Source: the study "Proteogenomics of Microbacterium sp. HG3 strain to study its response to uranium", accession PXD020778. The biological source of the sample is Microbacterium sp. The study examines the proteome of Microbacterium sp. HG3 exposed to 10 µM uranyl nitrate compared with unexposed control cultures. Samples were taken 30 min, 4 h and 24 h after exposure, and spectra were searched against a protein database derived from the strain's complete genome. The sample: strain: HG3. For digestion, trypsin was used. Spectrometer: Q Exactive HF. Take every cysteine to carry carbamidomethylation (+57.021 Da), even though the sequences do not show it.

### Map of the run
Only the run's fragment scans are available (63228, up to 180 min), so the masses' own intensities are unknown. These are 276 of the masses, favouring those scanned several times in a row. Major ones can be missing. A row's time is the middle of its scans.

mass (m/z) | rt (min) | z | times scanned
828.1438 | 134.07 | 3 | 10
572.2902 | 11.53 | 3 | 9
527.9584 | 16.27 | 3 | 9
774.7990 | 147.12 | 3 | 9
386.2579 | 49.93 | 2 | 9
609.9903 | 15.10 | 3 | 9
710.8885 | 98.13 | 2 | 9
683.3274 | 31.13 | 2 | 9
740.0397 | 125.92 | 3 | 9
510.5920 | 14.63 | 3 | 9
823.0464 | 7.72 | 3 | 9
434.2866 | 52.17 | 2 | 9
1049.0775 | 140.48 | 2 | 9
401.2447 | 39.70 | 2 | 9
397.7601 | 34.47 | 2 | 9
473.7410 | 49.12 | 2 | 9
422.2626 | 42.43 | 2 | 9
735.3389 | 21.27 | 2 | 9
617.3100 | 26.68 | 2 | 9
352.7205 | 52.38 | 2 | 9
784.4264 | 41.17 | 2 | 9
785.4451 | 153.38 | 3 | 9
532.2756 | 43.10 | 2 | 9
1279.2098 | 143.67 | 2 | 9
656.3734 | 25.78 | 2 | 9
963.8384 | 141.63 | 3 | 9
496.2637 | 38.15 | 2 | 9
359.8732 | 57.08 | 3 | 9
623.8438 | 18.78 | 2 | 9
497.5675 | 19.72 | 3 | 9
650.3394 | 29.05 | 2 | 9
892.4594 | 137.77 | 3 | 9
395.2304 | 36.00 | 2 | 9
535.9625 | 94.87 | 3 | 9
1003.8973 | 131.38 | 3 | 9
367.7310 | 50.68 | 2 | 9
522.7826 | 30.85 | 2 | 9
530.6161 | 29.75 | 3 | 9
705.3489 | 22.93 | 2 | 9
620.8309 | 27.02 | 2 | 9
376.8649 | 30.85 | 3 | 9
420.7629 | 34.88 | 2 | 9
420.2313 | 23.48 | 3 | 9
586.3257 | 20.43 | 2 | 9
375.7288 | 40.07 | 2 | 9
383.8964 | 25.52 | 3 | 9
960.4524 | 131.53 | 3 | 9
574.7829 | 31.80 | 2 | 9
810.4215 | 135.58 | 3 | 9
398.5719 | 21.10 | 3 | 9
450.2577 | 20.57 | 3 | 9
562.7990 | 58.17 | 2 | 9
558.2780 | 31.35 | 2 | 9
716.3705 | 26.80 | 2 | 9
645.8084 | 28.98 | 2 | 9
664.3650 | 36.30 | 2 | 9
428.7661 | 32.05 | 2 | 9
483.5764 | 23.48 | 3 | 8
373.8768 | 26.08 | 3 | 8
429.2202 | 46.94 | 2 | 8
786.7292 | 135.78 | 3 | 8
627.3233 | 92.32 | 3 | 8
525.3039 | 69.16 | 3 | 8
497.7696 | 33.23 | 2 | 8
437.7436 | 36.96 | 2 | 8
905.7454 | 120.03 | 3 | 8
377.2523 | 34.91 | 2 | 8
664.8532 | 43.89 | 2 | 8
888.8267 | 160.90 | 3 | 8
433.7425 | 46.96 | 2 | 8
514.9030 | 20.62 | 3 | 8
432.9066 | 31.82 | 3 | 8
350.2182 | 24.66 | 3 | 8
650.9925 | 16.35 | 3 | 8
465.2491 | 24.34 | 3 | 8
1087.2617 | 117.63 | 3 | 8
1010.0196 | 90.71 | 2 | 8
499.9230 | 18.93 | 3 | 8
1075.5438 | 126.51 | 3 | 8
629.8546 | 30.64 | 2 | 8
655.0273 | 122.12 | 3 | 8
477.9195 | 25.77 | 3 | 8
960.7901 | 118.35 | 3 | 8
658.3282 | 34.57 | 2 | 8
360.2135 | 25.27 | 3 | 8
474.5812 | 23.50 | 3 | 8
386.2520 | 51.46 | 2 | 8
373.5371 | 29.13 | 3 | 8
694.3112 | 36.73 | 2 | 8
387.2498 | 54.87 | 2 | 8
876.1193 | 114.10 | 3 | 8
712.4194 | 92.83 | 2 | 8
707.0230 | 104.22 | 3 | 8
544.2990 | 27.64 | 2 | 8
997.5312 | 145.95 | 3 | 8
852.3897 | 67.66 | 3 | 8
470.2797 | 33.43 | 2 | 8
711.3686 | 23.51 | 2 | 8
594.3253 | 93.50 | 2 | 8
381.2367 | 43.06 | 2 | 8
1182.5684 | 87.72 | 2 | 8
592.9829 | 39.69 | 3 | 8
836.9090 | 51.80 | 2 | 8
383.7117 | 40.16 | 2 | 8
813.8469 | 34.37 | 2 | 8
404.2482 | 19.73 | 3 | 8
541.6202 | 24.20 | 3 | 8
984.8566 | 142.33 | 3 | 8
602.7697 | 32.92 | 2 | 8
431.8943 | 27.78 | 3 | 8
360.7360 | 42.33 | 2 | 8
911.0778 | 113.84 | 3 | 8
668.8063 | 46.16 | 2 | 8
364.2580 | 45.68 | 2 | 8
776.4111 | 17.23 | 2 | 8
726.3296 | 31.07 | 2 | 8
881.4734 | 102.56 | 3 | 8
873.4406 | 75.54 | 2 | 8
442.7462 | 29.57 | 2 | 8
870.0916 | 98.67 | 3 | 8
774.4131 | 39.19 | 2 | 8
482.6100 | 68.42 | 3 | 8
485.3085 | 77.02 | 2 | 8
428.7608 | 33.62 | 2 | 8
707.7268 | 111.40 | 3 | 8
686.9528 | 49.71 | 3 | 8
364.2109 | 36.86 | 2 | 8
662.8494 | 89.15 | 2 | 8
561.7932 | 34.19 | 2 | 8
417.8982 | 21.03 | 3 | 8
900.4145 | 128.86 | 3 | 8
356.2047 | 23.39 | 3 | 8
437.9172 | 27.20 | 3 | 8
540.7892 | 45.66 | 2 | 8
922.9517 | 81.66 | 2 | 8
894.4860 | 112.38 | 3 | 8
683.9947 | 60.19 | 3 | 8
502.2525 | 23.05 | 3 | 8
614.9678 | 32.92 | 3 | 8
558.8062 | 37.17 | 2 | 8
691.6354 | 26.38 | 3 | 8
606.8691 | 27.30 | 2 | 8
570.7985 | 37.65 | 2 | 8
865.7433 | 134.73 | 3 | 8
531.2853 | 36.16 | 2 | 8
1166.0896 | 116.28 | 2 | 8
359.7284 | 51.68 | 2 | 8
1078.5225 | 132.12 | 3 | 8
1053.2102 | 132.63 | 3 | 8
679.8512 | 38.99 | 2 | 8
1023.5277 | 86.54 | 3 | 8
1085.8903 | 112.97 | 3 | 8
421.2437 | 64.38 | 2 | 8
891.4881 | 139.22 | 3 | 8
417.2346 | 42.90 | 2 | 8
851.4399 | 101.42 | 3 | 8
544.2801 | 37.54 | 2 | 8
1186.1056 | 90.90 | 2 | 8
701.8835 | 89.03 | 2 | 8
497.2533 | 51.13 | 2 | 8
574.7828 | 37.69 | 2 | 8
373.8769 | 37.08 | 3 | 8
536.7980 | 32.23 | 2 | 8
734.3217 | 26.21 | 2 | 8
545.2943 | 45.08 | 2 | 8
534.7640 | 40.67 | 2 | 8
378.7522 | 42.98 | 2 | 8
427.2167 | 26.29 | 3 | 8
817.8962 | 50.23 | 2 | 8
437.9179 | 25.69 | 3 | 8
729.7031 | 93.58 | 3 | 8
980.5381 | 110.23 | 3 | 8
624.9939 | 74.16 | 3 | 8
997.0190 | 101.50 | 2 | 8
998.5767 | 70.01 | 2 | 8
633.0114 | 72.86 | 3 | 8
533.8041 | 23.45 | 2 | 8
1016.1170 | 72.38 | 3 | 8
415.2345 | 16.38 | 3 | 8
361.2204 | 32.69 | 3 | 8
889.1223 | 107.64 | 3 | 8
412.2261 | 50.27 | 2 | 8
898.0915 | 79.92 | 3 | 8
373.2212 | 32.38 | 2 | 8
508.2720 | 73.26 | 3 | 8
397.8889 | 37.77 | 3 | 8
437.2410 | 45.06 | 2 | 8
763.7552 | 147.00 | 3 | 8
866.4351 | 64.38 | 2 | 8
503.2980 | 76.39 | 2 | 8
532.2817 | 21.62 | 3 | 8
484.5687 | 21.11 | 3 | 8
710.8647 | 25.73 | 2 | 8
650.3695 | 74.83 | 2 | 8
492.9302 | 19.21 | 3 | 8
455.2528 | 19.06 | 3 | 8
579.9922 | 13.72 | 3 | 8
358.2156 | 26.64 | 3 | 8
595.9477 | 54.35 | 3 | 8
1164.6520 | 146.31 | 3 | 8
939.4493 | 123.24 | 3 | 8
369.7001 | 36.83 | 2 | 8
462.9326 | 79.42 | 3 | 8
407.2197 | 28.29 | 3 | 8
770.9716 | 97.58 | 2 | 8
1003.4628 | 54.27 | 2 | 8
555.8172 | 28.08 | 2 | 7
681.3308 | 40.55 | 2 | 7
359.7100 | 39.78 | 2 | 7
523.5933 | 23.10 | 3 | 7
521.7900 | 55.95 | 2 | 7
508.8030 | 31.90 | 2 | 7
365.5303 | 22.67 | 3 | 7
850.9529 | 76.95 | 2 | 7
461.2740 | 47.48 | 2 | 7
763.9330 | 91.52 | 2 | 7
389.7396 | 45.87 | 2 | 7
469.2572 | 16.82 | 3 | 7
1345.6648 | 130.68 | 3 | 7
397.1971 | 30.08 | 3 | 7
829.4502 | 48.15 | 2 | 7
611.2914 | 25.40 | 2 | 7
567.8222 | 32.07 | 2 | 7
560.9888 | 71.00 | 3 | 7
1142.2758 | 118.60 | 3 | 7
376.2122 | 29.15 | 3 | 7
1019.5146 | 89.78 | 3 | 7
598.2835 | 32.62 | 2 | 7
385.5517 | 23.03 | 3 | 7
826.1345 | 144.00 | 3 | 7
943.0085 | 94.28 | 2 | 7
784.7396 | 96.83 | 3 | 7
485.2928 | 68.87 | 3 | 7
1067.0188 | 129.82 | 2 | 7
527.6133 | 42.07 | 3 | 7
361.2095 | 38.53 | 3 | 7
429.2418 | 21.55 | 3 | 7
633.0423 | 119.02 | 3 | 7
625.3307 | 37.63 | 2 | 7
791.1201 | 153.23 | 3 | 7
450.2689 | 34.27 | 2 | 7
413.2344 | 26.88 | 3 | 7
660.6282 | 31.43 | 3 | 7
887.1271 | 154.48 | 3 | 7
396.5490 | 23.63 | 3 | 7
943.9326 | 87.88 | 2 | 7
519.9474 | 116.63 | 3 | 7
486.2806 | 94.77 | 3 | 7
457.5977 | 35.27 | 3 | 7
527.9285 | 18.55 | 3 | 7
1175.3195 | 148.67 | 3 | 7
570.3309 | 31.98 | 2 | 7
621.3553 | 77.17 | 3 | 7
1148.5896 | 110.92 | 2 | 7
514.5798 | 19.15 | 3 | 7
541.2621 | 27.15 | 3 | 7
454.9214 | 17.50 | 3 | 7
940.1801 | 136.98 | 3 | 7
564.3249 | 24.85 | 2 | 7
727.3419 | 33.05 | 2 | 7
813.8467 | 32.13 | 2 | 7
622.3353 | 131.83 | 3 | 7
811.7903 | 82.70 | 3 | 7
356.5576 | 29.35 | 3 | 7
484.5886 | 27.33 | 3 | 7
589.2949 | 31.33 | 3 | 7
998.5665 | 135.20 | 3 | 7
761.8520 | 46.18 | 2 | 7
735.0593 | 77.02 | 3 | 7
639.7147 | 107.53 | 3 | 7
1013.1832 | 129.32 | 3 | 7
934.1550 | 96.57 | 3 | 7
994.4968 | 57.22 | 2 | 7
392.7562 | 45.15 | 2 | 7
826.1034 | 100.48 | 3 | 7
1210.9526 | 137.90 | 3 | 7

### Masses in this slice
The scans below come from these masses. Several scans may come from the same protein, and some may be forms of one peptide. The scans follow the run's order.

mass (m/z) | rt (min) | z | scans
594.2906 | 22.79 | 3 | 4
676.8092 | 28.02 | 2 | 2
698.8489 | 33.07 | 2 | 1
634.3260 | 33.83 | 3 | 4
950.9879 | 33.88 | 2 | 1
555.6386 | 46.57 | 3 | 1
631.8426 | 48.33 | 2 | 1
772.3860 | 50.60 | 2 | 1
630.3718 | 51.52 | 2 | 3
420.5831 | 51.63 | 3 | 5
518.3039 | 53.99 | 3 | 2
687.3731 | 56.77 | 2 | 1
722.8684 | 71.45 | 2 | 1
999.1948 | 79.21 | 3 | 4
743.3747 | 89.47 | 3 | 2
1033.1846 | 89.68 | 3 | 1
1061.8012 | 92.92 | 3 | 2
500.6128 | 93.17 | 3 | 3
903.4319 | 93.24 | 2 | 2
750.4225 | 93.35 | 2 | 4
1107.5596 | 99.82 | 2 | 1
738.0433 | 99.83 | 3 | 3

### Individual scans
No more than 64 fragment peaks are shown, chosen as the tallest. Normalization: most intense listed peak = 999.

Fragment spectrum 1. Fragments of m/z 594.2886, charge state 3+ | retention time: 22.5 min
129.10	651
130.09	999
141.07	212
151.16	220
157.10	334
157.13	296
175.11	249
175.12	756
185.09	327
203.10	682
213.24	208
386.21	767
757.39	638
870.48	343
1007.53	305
Possible peptides:
1. TTEDNGGVHINSGIPNR	fairly high, 90%
Explained peaks:
386.21,y3
175.12,y1
203.10,b2
129.10,int. GV-CO
757.39,y7
870.48,y8
157.10,int. GV
185.09,b2-H2O
1007.53,y9
175.11,a2

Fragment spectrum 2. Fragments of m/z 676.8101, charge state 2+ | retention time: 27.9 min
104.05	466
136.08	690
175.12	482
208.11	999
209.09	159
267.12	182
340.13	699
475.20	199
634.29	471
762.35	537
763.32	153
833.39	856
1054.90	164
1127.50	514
Possible peptides:
1. QPMYAQGEAMAR	fairly high, 90%
Explained peaks:
208.11,b2-H2O
833.39,y8
340.13,b3-NH3
136.08,imm(Y)
762.35,y7
1127.50,y10
175.12,y1
634.29,y6
104.05,imm(M)
209.09,b2-NH3

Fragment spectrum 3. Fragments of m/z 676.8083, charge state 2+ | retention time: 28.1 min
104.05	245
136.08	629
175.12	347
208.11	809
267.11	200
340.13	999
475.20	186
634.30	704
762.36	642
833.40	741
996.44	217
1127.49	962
The same precursor as scan 2 and at about the same time. Shared peaks include scan 2's y1, y6, y7, y8 and y10.
Possible peptides:
1. QPMYAQGEAMAR	fairly high, 90%
Explained peaks:
340.13,b3-NH3
1127.49,y10
208.11,b2-H2O
833.40,y8
634.30,y6
762.36,y7
136.08,imm(Y)
175.12,y1
104.05,imm(M)

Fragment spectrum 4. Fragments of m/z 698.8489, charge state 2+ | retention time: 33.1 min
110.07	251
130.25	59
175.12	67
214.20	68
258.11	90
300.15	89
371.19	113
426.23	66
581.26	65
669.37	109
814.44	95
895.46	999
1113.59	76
Possible peptides:
1. LADAMPEPQTPAR	fairly high, 90%
Explained peaks:
895.46,y8
371.19,b4
669.37,y6
258.11,int. ADA
300.15,b3
175.12,y1

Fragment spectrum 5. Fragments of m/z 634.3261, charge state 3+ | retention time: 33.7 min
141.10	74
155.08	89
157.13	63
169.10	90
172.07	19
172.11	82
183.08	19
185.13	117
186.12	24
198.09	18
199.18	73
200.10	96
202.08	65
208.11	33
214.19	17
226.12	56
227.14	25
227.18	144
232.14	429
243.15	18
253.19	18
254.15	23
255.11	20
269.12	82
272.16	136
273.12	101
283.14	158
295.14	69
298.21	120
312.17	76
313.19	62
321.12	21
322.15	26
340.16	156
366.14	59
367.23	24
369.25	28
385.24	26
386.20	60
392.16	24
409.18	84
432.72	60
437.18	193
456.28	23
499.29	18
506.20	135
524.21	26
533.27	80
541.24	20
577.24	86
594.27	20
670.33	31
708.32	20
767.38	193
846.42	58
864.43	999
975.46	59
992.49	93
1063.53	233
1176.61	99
Possible peptides:
1. GGGPANSAILAQPPHSVDGR	high, 99%
Explained peaks:
864.43,y8
232.14,y2
1063.53,y10
437.18,b6-NH3
767.38,y7
283.14,int. PAN
340.16,b5
227.18,int. IL
272.16,int. SAI
298.21,int. AIL
185.13,int. AI
273.12,int. ANS
1176.61,y11
200.10,int. AQ
992.49,y9
169.10,int. PA
155.08,int. GP
172.11,int. AQ-CO
269.12,b4
533.27,y5
312.17,a5
141.10,int. PA-CO
199.18,int. IL-CO
202.08,int. NS
157.13,int. AI-CO
313.19,int. LAQ
432.72,y8++
386.20,int. NSAI
975.46,y9-NH3
846.42,y8-H2O
226.12,int. QP
670.33,y6
369.25,int. AILA
385.24,int. SAIL
524.21,b7-NH3
322.15,b5-H2O
254.15,int. SAI-H2O
708.32,b9-NH3
255.11,int. ANS-H2O
594.27,b8-H2O
541.24,b7
172.07,b3

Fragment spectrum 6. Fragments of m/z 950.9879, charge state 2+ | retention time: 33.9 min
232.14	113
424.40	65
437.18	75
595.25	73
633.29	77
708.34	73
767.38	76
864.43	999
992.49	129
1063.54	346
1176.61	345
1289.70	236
Same neutral mass as scan 5, at another charge and at about the same time. Recurring here: that scan's y2, y7, y8, y9, y10 and y11.
Possible peptides:
1. GGGPANSAILAQPPHSVDGR	fairly high, 90%
Explained peaks:
864.43,y8
1063.54,y10
1176.61,y11
1289.70,y12
992.49,y9
232.14,y2
767.38,y7
437.18,b6-NH3
595.25,b8-NH3
708.34,b9-NH3

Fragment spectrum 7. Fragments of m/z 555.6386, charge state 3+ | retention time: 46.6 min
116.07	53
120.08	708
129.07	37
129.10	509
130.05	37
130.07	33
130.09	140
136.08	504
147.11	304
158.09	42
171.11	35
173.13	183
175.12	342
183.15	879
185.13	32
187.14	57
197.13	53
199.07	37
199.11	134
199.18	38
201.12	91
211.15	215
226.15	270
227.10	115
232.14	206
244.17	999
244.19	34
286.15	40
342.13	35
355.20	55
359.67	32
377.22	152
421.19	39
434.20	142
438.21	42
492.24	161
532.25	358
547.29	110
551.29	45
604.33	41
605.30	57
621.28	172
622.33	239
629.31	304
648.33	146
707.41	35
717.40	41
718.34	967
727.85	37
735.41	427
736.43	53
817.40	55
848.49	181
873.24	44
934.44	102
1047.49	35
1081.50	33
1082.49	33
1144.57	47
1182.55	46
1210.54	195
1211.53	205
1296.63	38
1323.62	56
Possible peptides:
1. QTHAIALIVPEDTTR	high, 99%
Explained peaks:
718.34,y6
735.41,b7
175.12,y1
622.33,b6
848.49,b8
621.28,y5
492.24,y4
377.22,y3
605.30,b6-NH3
817.40,y7
551.29,b5
158.09,y1-NH3
438.21,b4
604.33,b6-H2O
717.40,b7-H2O
421.19,b4-NH3
342.13,int. PED
707.41,a7
359.67,y6++

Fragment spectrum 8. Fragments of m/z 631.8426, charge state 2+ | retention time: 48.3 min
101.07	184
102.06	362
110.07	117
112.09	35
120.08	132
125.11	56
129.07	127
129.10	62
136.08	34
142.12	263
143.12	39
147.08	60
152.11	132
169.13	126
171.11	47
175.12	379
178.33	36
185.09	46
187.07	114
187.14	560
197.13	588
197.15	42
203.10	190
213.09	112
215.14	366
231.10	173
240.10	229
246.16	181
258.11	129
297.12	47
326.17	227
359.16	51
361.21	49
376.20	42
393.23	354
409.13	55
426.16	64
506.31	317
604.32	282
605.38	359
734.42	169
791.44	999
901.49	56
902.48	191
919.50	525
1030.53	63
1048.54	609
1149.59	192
Possible peptides:
1. LTEQGEVIFAR	high, 99%
Explained peaks:
791.44,y7
1048.54,y9
197.13,b2-H2O
187.14,a2
919.50,y8
175.12,y1
215.14,b2
102.06,imm(E)
605.38,y5
393.23,y3
506.31,y4
240.10,int. EQ-H2O
326.17,b3-H2O
1149.59,y10
902.48,y8-NH3
203.10,int. TE-CO
101.07,imm(Q)
246.16,y2
231.10,int. TE
734.42,y6
120.08,imm(F)
258.11,int. EQ
187.07,int. GE
213.09,int. TE-H2O
1030.53,y9-H2O
901.49,y8-H2O
359.16,int. TEQ
376.20,y3-NH3
112.09,imm(R-NH3)

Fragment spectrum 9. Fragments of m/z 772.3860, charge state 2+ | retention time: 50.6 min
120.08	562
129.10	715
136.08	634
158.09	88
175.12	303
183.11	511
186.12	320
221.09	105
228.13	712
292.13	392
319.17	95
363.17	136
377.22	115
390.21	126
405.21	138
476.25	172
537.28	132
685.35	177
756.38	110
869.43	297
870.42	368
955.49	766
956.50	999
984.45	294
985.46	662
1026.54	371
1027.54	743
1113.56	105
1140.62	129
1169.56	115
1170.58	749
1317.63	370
Possible peptides:
1. GAVFGKDNAFFASGR	high, 99%
Explained peaks:
228.13,b3
120.08,imm(F)
175.12,y1
869.43,y8
984.45,y9
363.17,int. FASG
537.28,y5
390.21,y4
1169.56,y11
319.17,y3
158.09,y1-NH3

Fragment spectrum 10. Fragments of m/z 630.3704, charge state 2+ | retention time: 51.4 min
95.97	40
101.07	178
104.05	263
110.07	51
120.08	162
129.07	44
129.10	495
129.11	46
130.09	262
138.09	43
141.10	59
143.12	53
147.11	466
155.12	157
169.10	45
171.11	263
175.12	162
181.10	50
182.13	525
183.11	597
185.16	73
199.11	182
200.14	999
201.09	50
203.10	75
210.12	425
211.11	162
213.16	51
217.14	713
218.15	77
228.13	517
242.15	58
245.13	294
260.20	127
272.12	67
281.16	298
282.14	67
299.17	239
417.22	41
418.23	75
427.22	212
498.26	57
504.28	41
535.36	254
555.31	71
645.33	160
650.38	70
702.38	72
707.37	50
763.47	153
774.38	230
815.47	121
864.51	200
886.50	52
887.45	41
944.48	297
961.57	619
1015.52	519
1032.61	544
Possible peptides:
1. QVAPTLDKFLK	high, 99%
Explained peaks:
200.14,a2
961.57,y8
1032.61,y9
228.13,b2
129.10,y1-H2O
147.11,y1
210.12,b2-H2O
281.16,b3-H2O
171.11,int. VA
130.09,y1-NH3
535.36,y4
299.17,b3
427.22,int. PTLD
864.51,y7
199.11,int. PT
101.07,a1
211.11,b2-NH3
120.08,imm(F)
763.47,y6
260.20,y2
418.23,b8-H2O++
702.38,int. PTLDKF
555.31,int. PTLDK
650.38,y5
282.14,b3-NH3
141.10,int. AP-CO
143.12,int. VA-CO
707.37,b7-H2O
181.10,int. PT-H2O
169.10,int. AP
504.28,int. LDKF

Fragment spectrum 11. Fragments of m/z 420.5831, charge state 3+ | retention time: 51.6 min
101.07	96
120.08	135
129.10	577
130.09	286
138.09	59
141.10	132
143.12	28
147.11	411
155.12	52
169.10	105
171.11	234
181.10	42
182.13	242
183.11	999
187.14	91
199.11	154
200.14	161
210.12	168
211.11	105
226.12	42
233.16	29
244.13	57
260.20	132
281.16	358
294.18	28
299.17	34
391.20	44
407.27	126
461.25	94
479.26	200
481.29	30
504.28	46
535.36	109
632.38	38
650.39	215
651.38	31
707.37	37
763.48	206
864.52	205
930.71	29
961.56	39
The same neutral mass as scan 10, at another charge and at about the same time. Recurring here: that scan's b3, y1, y2, y4, y5, y6, y7 and y8.
Possible peptides:
1. QVAPTLDKFLK	high, 99%
Explained peaks:
129.10,y1-H2O
147.11,y1
281.16,b3-H2O
130.09,y1-NH3
171.11,int. VA
650.39,y5
763.48,y6
864.52,y7
479.26,b5-H2O
210.12,b2-H2O
200.14,a2
199.11,int. PT
120.08,imm(F)
141.10,int. AP-CO
260.20,y2
407.27,y3
535.36,y4
211.11,b2-NH3
169.10,int. AP
101.07,a1
244.13,int. DK
504.28,int. LDKF
391.20,int. DKF
181.10,int. PT-H2O
961.56,y8
632.38,y5-H2O
707.37,b7-H2O
299.17,b3
481.29,y8++
143.12,int. VA-CO

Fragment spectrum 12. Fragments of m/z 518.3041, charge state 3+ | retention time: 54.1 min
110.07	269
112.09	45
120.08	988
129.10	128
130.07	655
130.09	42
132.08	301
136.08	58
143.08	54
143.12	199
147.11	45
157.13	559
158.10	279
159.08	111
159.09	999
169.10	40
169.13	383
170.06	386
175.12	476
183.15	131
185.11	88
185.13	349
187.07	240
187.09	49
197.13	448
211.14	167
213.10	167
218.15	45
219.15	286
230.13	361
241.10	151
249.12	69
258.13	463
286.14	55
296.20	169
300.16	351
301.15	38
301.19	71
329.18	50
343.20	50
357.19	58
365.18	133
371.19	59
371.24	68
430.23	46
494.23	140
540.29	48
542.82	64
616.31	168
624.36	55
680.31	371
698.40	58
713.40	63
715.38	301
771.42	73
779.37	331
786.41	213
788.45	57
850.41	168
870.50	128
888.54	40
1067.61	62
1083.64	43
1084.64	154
Possible peptides:
1. IADAVPVVFGGRPVR	high, 99%
Explained peaks:
120.08,imm(F)
157.13,a2
175.12,y1
300.16,b3
185.13,b2
296.20,int. VPV
870.50,y8-NH3
771.42,y7-NH3
371.24,y3
371.19,b4
788.45,y7
286.14,int. DAV
624.36,y6-NH3
343.20,a4
112.09,imm(R-NH3)
1083.64,y10

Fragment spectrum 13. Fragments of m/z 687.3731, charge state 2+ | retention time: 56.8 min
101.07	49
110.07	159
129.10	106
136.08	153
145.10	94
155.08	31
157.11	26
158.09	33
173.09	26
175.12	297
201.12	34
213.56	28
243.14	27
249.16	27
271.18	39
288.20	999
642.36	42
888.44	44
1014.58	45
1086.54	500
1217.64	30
Possible peptides:
1. RGLSVESLEDLR	fairly high, 90%
Explained peaks:
288.20,y2
1086.54,b10
175.12,y1
642.36,b6
271.18,y2-NH3
201.12,int. LS
158.09,y1-NH3
1217.64,y11
243.14,int. LE
157.11,y1-H2O

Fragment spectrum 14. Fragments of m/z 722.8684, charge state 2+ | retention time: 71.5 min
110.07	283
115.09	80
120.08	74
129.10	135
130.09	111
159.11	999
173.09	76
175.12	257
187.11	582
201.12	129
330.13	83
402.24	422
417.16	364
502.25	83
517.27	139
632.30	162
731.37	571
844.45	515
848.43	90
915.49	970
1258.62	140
Possible peptides:
1. SVDDIAIVDDGLGR	high, 99%
Explained peaks:
159.11,a2
915.49,y9
187.11,b2
731.37,y7
844.45,y8
402.24,y4
417.16,b4
175.12,y1
632.30,y6
1258.62,y12
517.27,y5
330.13,int. VDD

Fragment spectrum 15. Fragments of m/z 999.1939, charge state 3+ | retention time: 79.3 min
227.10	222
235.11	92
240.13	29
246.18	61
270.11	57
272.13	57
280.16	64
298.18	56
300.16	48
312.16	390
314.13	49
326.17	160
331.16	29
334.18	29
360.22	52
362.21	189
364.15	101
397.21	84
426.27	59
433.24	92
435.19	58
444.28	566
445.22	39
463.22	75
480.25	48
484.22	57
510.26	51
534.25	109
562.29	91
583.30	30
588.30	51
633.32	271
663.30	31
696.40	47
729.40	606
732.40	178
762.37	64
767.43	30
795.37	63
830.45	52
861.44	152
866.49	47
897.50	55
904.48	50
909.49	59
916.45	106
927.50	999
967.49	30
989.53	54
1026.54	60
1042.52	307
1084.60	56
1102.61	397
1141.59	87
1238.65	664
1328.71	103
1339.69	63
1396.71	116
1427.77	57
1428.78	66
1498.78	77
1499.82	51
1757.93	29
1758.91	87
Possible peptides:
1. VVYAEAVEKLPEVATGTPVDPTPGMPTVK	high, 99%
Explained peaks:
927.50,y9
1238.65,y12
729.40,y7
444.28,y4
1102.61,b10
312.16,int. PVD
1042.52,y10
633.32,b6
227.10,int. PE
362.21,b3
732.40,b7
326.17,int. PEV
861.44,b8
1396.71,y14
1328.71,b12
364.15,int. YAE
235.11,int. YA
433.24,b4
562.29,b5
1141.59,y11
397.21,int. PEVA
463.22,int. VYAE
1428.78,b13 isotope
280.16,int. TPV-H2O
1339.69,y13
246.18,y2
1026.54,b20-NH3++
909.49,y9-H2O
426.27,y4-H2O
435.19,int. YAEA
1427.77,b13
272.13,int. AEA
484.22,int. PTPGM
1084.60,b10-H2O
298.18,int. TPV
989.53,b9
830.45,y8
510.26,int. PVDPT
314.13,int. DPT
300.16,int. EAV
334.18,int. VYA
1757.93,b17
331.16,int. ATGT

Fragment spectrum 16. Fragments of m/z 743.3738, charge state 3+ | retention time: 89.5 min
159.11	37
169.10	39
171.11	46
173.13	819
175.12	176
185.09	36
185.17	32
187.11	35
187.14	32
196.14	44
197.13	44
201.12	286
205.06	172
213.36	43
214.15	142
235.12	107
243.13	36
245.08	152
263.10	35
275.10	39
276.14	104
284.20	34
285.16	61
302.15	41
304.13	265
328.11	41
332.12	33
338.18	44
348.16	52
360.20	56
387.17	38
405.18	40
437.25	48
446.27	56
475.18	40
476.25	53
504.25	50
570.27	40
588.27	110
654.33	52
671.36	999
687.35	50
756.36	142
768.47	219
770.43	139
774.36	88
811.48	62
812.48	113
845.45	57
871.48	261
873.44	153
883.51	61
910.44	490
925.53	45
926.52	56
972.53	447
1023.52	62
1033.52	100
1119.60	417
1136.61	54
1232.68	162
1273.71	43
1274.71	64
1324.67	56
Possible peptides:
1. TVM[+15.9949]GVFDETLFTTVPHVYR	high, 99%
Explained peaks:
671.36,y5
173.13,a2
972.53,y8
1119.60,y9
201.12,b2
304.13,int. VM[+15.9949]G
871.48,y7
175.12,y1
205.06,int. M[+15.9949]G
1232.68,y10
245.08,int. DE
770.43,y6
235.12,int. PH
476.25,a5
348.16,b3
654.33,y5-NH3
504.25,b5
437.25,y3
338.18,y2
197.13,int. VP
405.18,b4
387.17,b4-H2O
263.10,int. FD

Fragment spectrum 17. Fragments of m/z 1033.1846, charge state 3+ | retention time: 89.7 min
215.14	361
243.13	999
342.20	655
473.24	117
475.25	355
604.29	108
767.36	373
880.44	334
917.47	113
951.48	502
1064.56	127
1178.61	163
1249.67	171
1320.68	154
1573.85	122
Possible peptides:
1. LEVMLGYSDSSKDVGPVAANLALYEAQEK	fairly high, 90%
Explained peaks:
243.13,b2
342.20,b3
951.48,y8
767.36,y6
215.14,a2
475.25,y4
880.44,y7
1178.61,y10
1320.68,y12
1064.56,y9
473.24,b4
604.29,y5

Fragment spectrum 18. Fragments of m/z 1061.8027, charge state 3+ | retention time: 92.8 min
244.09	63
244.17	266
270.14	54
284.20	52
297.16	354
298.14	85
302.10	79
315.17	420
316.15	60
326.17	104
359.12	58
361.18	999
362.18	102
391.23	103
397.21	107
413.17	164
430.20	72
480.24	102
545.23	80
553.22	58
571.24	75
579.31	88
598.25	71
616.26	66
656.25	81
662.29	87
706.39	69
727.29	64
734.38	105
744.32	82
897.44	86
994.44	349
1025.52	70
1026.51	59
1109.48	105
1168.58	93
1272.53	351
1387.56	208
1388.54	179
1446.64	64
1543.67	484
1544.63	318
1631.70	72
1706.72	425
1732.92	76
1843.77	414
Possible peptides:
1. NSLDDAGAPLDATVHYGVDYDNAFWDGER	high, 99%
Explained peaks:
361.18,y3
1543.67,y13
1706.72,y14
315.17,b3
1843.77,y15
297.16,b3-H2O
1272.53,y10
994.44,y8
1387.56,y11
413.17,b4-NH3
397.21,int. APLD
1109.48,y9
326.17,int. PLD
662.29,y5
298.14,b3-NH3
744.32,b8
656.25,b7-NH3
545.23,b5
302.10,int. DDA
430.20,b4
598.25,b6-H2O
616.26,b6
727.29,b8-NH3
244.09,int. DAG
316.15,int. SLD

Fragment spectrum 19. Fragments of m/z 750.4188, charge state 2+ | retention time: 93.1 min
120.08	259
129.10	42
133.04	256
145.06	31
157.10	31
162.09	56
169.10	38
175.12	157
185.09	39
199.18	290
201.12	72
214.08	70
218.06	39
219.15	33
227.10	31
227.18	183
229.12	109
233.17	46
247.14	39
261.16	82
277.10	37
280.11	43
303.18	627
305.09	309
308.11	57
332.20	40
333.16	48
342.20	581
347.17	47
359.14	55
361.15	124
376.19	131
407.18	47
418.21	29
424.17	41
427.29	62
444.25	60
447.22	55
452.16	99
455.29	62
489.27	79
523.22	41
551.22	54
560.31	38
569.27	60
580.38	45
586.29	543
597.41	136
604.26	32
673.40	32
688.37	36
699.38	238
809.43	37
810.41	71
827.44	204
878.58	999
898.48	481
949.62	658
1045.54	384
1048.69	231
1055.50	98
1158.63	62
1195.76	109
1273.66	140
Possible peptides:
1. LLDLFAQLPADQR	fairly high, 90%
Explained peaks:
303.18,y2
342.20,b3
586.29,y5
898.48,y8
1045.54,y9
199.18,a2
120.08,imm(F)
699.38,y6
827.44,y7
227.18,b2
175.12,y1
1273.66,y11
376.19,int. DLF
229.12,int. LD
261.16,int. LF
489.27,int. LDLF
201.12,int. LD-CO
810.41,y7-NH3
1158.63,y10
455.29,b4
427.29,a4
569.27,y5-NH3
447.22,int. DLFA
347.17,int. FAQ
233.17,int. LF-CO
332.20,int. LFA
169.10,int. PA
809.43,y7-H2O
673.40,b6
418.21,y3
Probably co-isolated: SGCFVAPAIPVLLR (2+), giving b2 145.06, b3 305.09, b4 452.16, b5 551.22, y5 597.41, y8 878.58, y9 949.62, y10 1048.69, y11 1195.76

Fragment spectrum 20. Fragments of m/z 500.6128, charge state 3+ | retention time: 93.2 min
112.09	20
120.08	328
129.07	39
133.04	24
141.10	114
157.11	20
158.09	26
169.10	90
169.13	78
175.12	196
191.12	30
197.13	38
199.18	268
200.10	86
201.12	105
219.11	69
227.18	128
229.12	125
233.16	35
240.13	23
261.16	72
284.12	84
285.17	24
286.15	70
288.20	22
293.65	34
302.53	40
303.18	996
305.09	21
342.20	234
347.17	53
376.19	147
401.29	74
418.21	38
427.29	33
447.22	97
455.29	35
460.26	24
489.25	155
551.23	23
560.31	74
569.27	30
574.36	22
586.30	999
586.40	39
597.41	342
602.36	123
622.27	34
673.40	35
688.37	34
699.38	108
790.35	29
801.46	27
Same neutral mass as scan 19, in a different charge state and at about the same time. Shared peaks include that scan's b3, b4, b6, y1, y2, y3, y5 and y6.
Possible peptides:
1. LLDLFAQLPADQR	high, 99%
Explained peaks:
586.30,y5
303.18,y2
120.08,imm(F)
199.18,a2
342.20,b3
175.12,y1
489.25,y4
376.19,int. DLF
227.18,b2
229.12,int. LD
602.36,b5
141.10,int. PA-CO
699.38,y6
201.12,int. LD-CO
447.22,int. DLFA
169.10,int. PA
200.10,int. AQ
284.12,int. PAD
261.16,int. LF
286.15,y2-NH3
219.11,int. FA
347.17,int. FAQ
418.21,y3
233.16,int. LF-CO
455.29,b4
673.40,b6
293.65,y5++
427.29,a4
569.27,y5-NH3
191.12,int. FA-CO
801.46,b7
158.09,y1-NH3
460.26,int. LFAQ
285.17,y2-H2O
574.36,a5
157.11,y1-H2O
112.09,imm(R-NH3)

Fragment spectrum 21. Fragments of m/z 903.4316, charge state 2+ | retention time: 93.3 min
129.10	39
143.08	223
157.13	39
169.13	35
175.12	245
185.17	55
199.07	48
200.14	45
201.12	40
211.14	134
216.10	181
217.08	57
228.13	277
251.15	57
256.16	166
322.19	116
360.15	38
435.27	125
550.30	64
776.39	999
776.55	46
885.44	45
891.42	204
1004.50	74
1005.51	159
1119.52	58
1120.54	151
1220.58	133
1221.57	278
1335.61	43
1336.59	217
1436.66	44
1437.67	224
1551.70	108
Possible peptides:
1. AALNTDTDLDPEDLFR	high, 99%
Explained peaks:
776.39,y6
228.13,int. LN
175.12,y1
143.08,b2
891.42,y7
216.10,int. NT
256.16,b3
1220.58,y10
435.27,y3
322.19,y2
1004.50,y8
550.30,y4
1119.52,y9
217.08,int. TD
199.07,int. TD-H2O
200.14,int. LN-CO
1436.66,y12
1335.61,y11

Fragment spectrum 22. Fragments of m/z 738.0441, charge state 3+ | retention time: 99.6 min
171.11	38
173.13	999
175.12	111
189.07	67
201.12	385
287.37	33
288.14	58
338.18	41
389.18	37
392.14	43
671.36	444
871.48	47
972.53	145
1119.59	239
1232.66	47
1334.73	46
Against scan 16, this peptide measures about 15.99 Da lighter. Shared peaks include scan 16's b2, y1, y2, y5, y7, y8, y9 and y10. Shifted by that mass: scan 16's b4 to 389.18.
Possible peptides:
1. TVMGVFDETLFTTVPHVYR	high, 99%
Explained peaks:
173.13,a2
671.36,y5
201.12,b2
1119.59,y9
972.53,y8
175.12,y1
189.07,int. MG
288.14,int. VMG
1232.66,y10
871.48,y7
338.18,y2
389.18,b4

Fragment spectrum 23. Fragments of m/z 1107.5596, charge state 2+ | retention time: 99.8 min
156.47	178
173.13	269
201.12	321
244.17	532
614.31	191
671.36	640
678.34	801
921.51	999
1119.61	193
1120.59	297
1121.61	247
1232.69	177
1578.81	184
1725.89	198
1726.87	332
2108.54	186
Possible peptides:
1. TVMGVFDETLFTTVPHVYR isolated at M+2	low, 60%
2. something unlisted	low, 40%
Explained peaks:
671.36,y5
201.12,b2
173.13,a2
1119.61,y9
1232.69,y10

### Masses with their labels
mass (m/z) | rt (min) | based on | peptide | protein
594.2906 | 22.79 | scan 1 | TTEDNGGVHINSGIPNR | Neutral metalloproteinase (A0AAJ5VBV7)
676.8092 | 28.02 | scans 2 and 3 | QPMYAQGEAMAR | LacI family DNA-binding transcriptional regulator (A0AAJ6AQX4)
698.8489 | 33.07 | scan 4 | LADAMPEPQTPAR | -
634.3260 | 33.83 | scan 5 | GGGPANSAILAQPPHSVDGR | ppc
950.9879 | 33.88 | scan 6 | GGGPANSAILAQPPHSVDGR | ppc
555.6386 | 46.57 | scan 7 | QTHAIALIVPEDTTR | LacI family DNA-binding transcriptional regulator (A0AAJ6AQX4)
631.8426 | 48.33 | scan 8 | LTEQGEVIFAR | ppc
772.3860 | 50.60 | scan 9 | GAVFGKDNAFFASGR | -
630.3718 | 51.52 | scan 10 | QVAPTLDKFLK | -
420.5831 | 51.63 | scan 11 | QVAPTLDKFLK | -
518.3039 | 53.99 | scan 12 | IADAVPVVFGGRPVR | LacI family DNA-binding transcriptional regulator (A0AAJ6AQX4)
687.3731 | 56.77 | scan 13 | RGLSVESLEDLR | ppc
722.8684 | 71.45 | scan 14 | SVDDIAIVDDGLGR | -
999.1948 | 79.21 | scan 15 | VVYAEAVEKLPEVATGTPVDPTPGMPTVK | -
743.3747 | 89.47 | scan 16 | TVM[+15.9949]GVFDETLFTTVPHVYR | ppc
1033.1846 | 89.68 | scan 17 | LEVMLGYSDSSKDVGPVAANLALYEAQEK | ppc
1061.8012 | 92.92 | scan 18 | NSLDDAGAPLDATVHYGVDYDNAFWDGER | Neutral metalloproteinase (A0AAJ5VBV7)
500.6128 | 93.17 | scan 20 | LLDLFAQLPADQR | -
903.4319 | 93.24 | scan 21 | AALNTDTDLDPEDLFR | -
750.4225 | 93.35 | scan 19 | LLDLFAQLPADQR | -
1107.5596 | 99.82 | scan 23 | TVMGVFDETLFTTVPHVYR isolated at M+2 (uncertain) | ppc, if the peptide is right
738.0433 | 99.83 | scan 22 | TVMGVFDETLFTTVPHVYR | ppc

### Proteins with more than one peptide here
- Scans 1 and 18: 2 peptides of Neutral metalloproteinase (PWF71_01640, A0AAJ5VBV7, Microbacterium maritypicum). These scans cover residues 119-147 and 264-280 of its 356 residues.
- Scans 2, 3, 7 and 12: 3 peptides of LacI family DNA-binding transcriptional regulator (PWF71_02205, A0AAJ6AQX4, Microbacterium maritypicum). These scans cover residues 61-75, 140-154 and 293-304 of its 331 residues.
- Scans 5, 6, 8, 13, 16, 17 and 22: 5 peptides of Phosphoenolpyruvate carboxylase (ppc, A0A4Y4BB56, Microbacterium maritypicum). These scans cover residues 233-251, 549-577, 602-621, 624-634 and 720-731 of its 897 residues. Scan 23 may belong here too.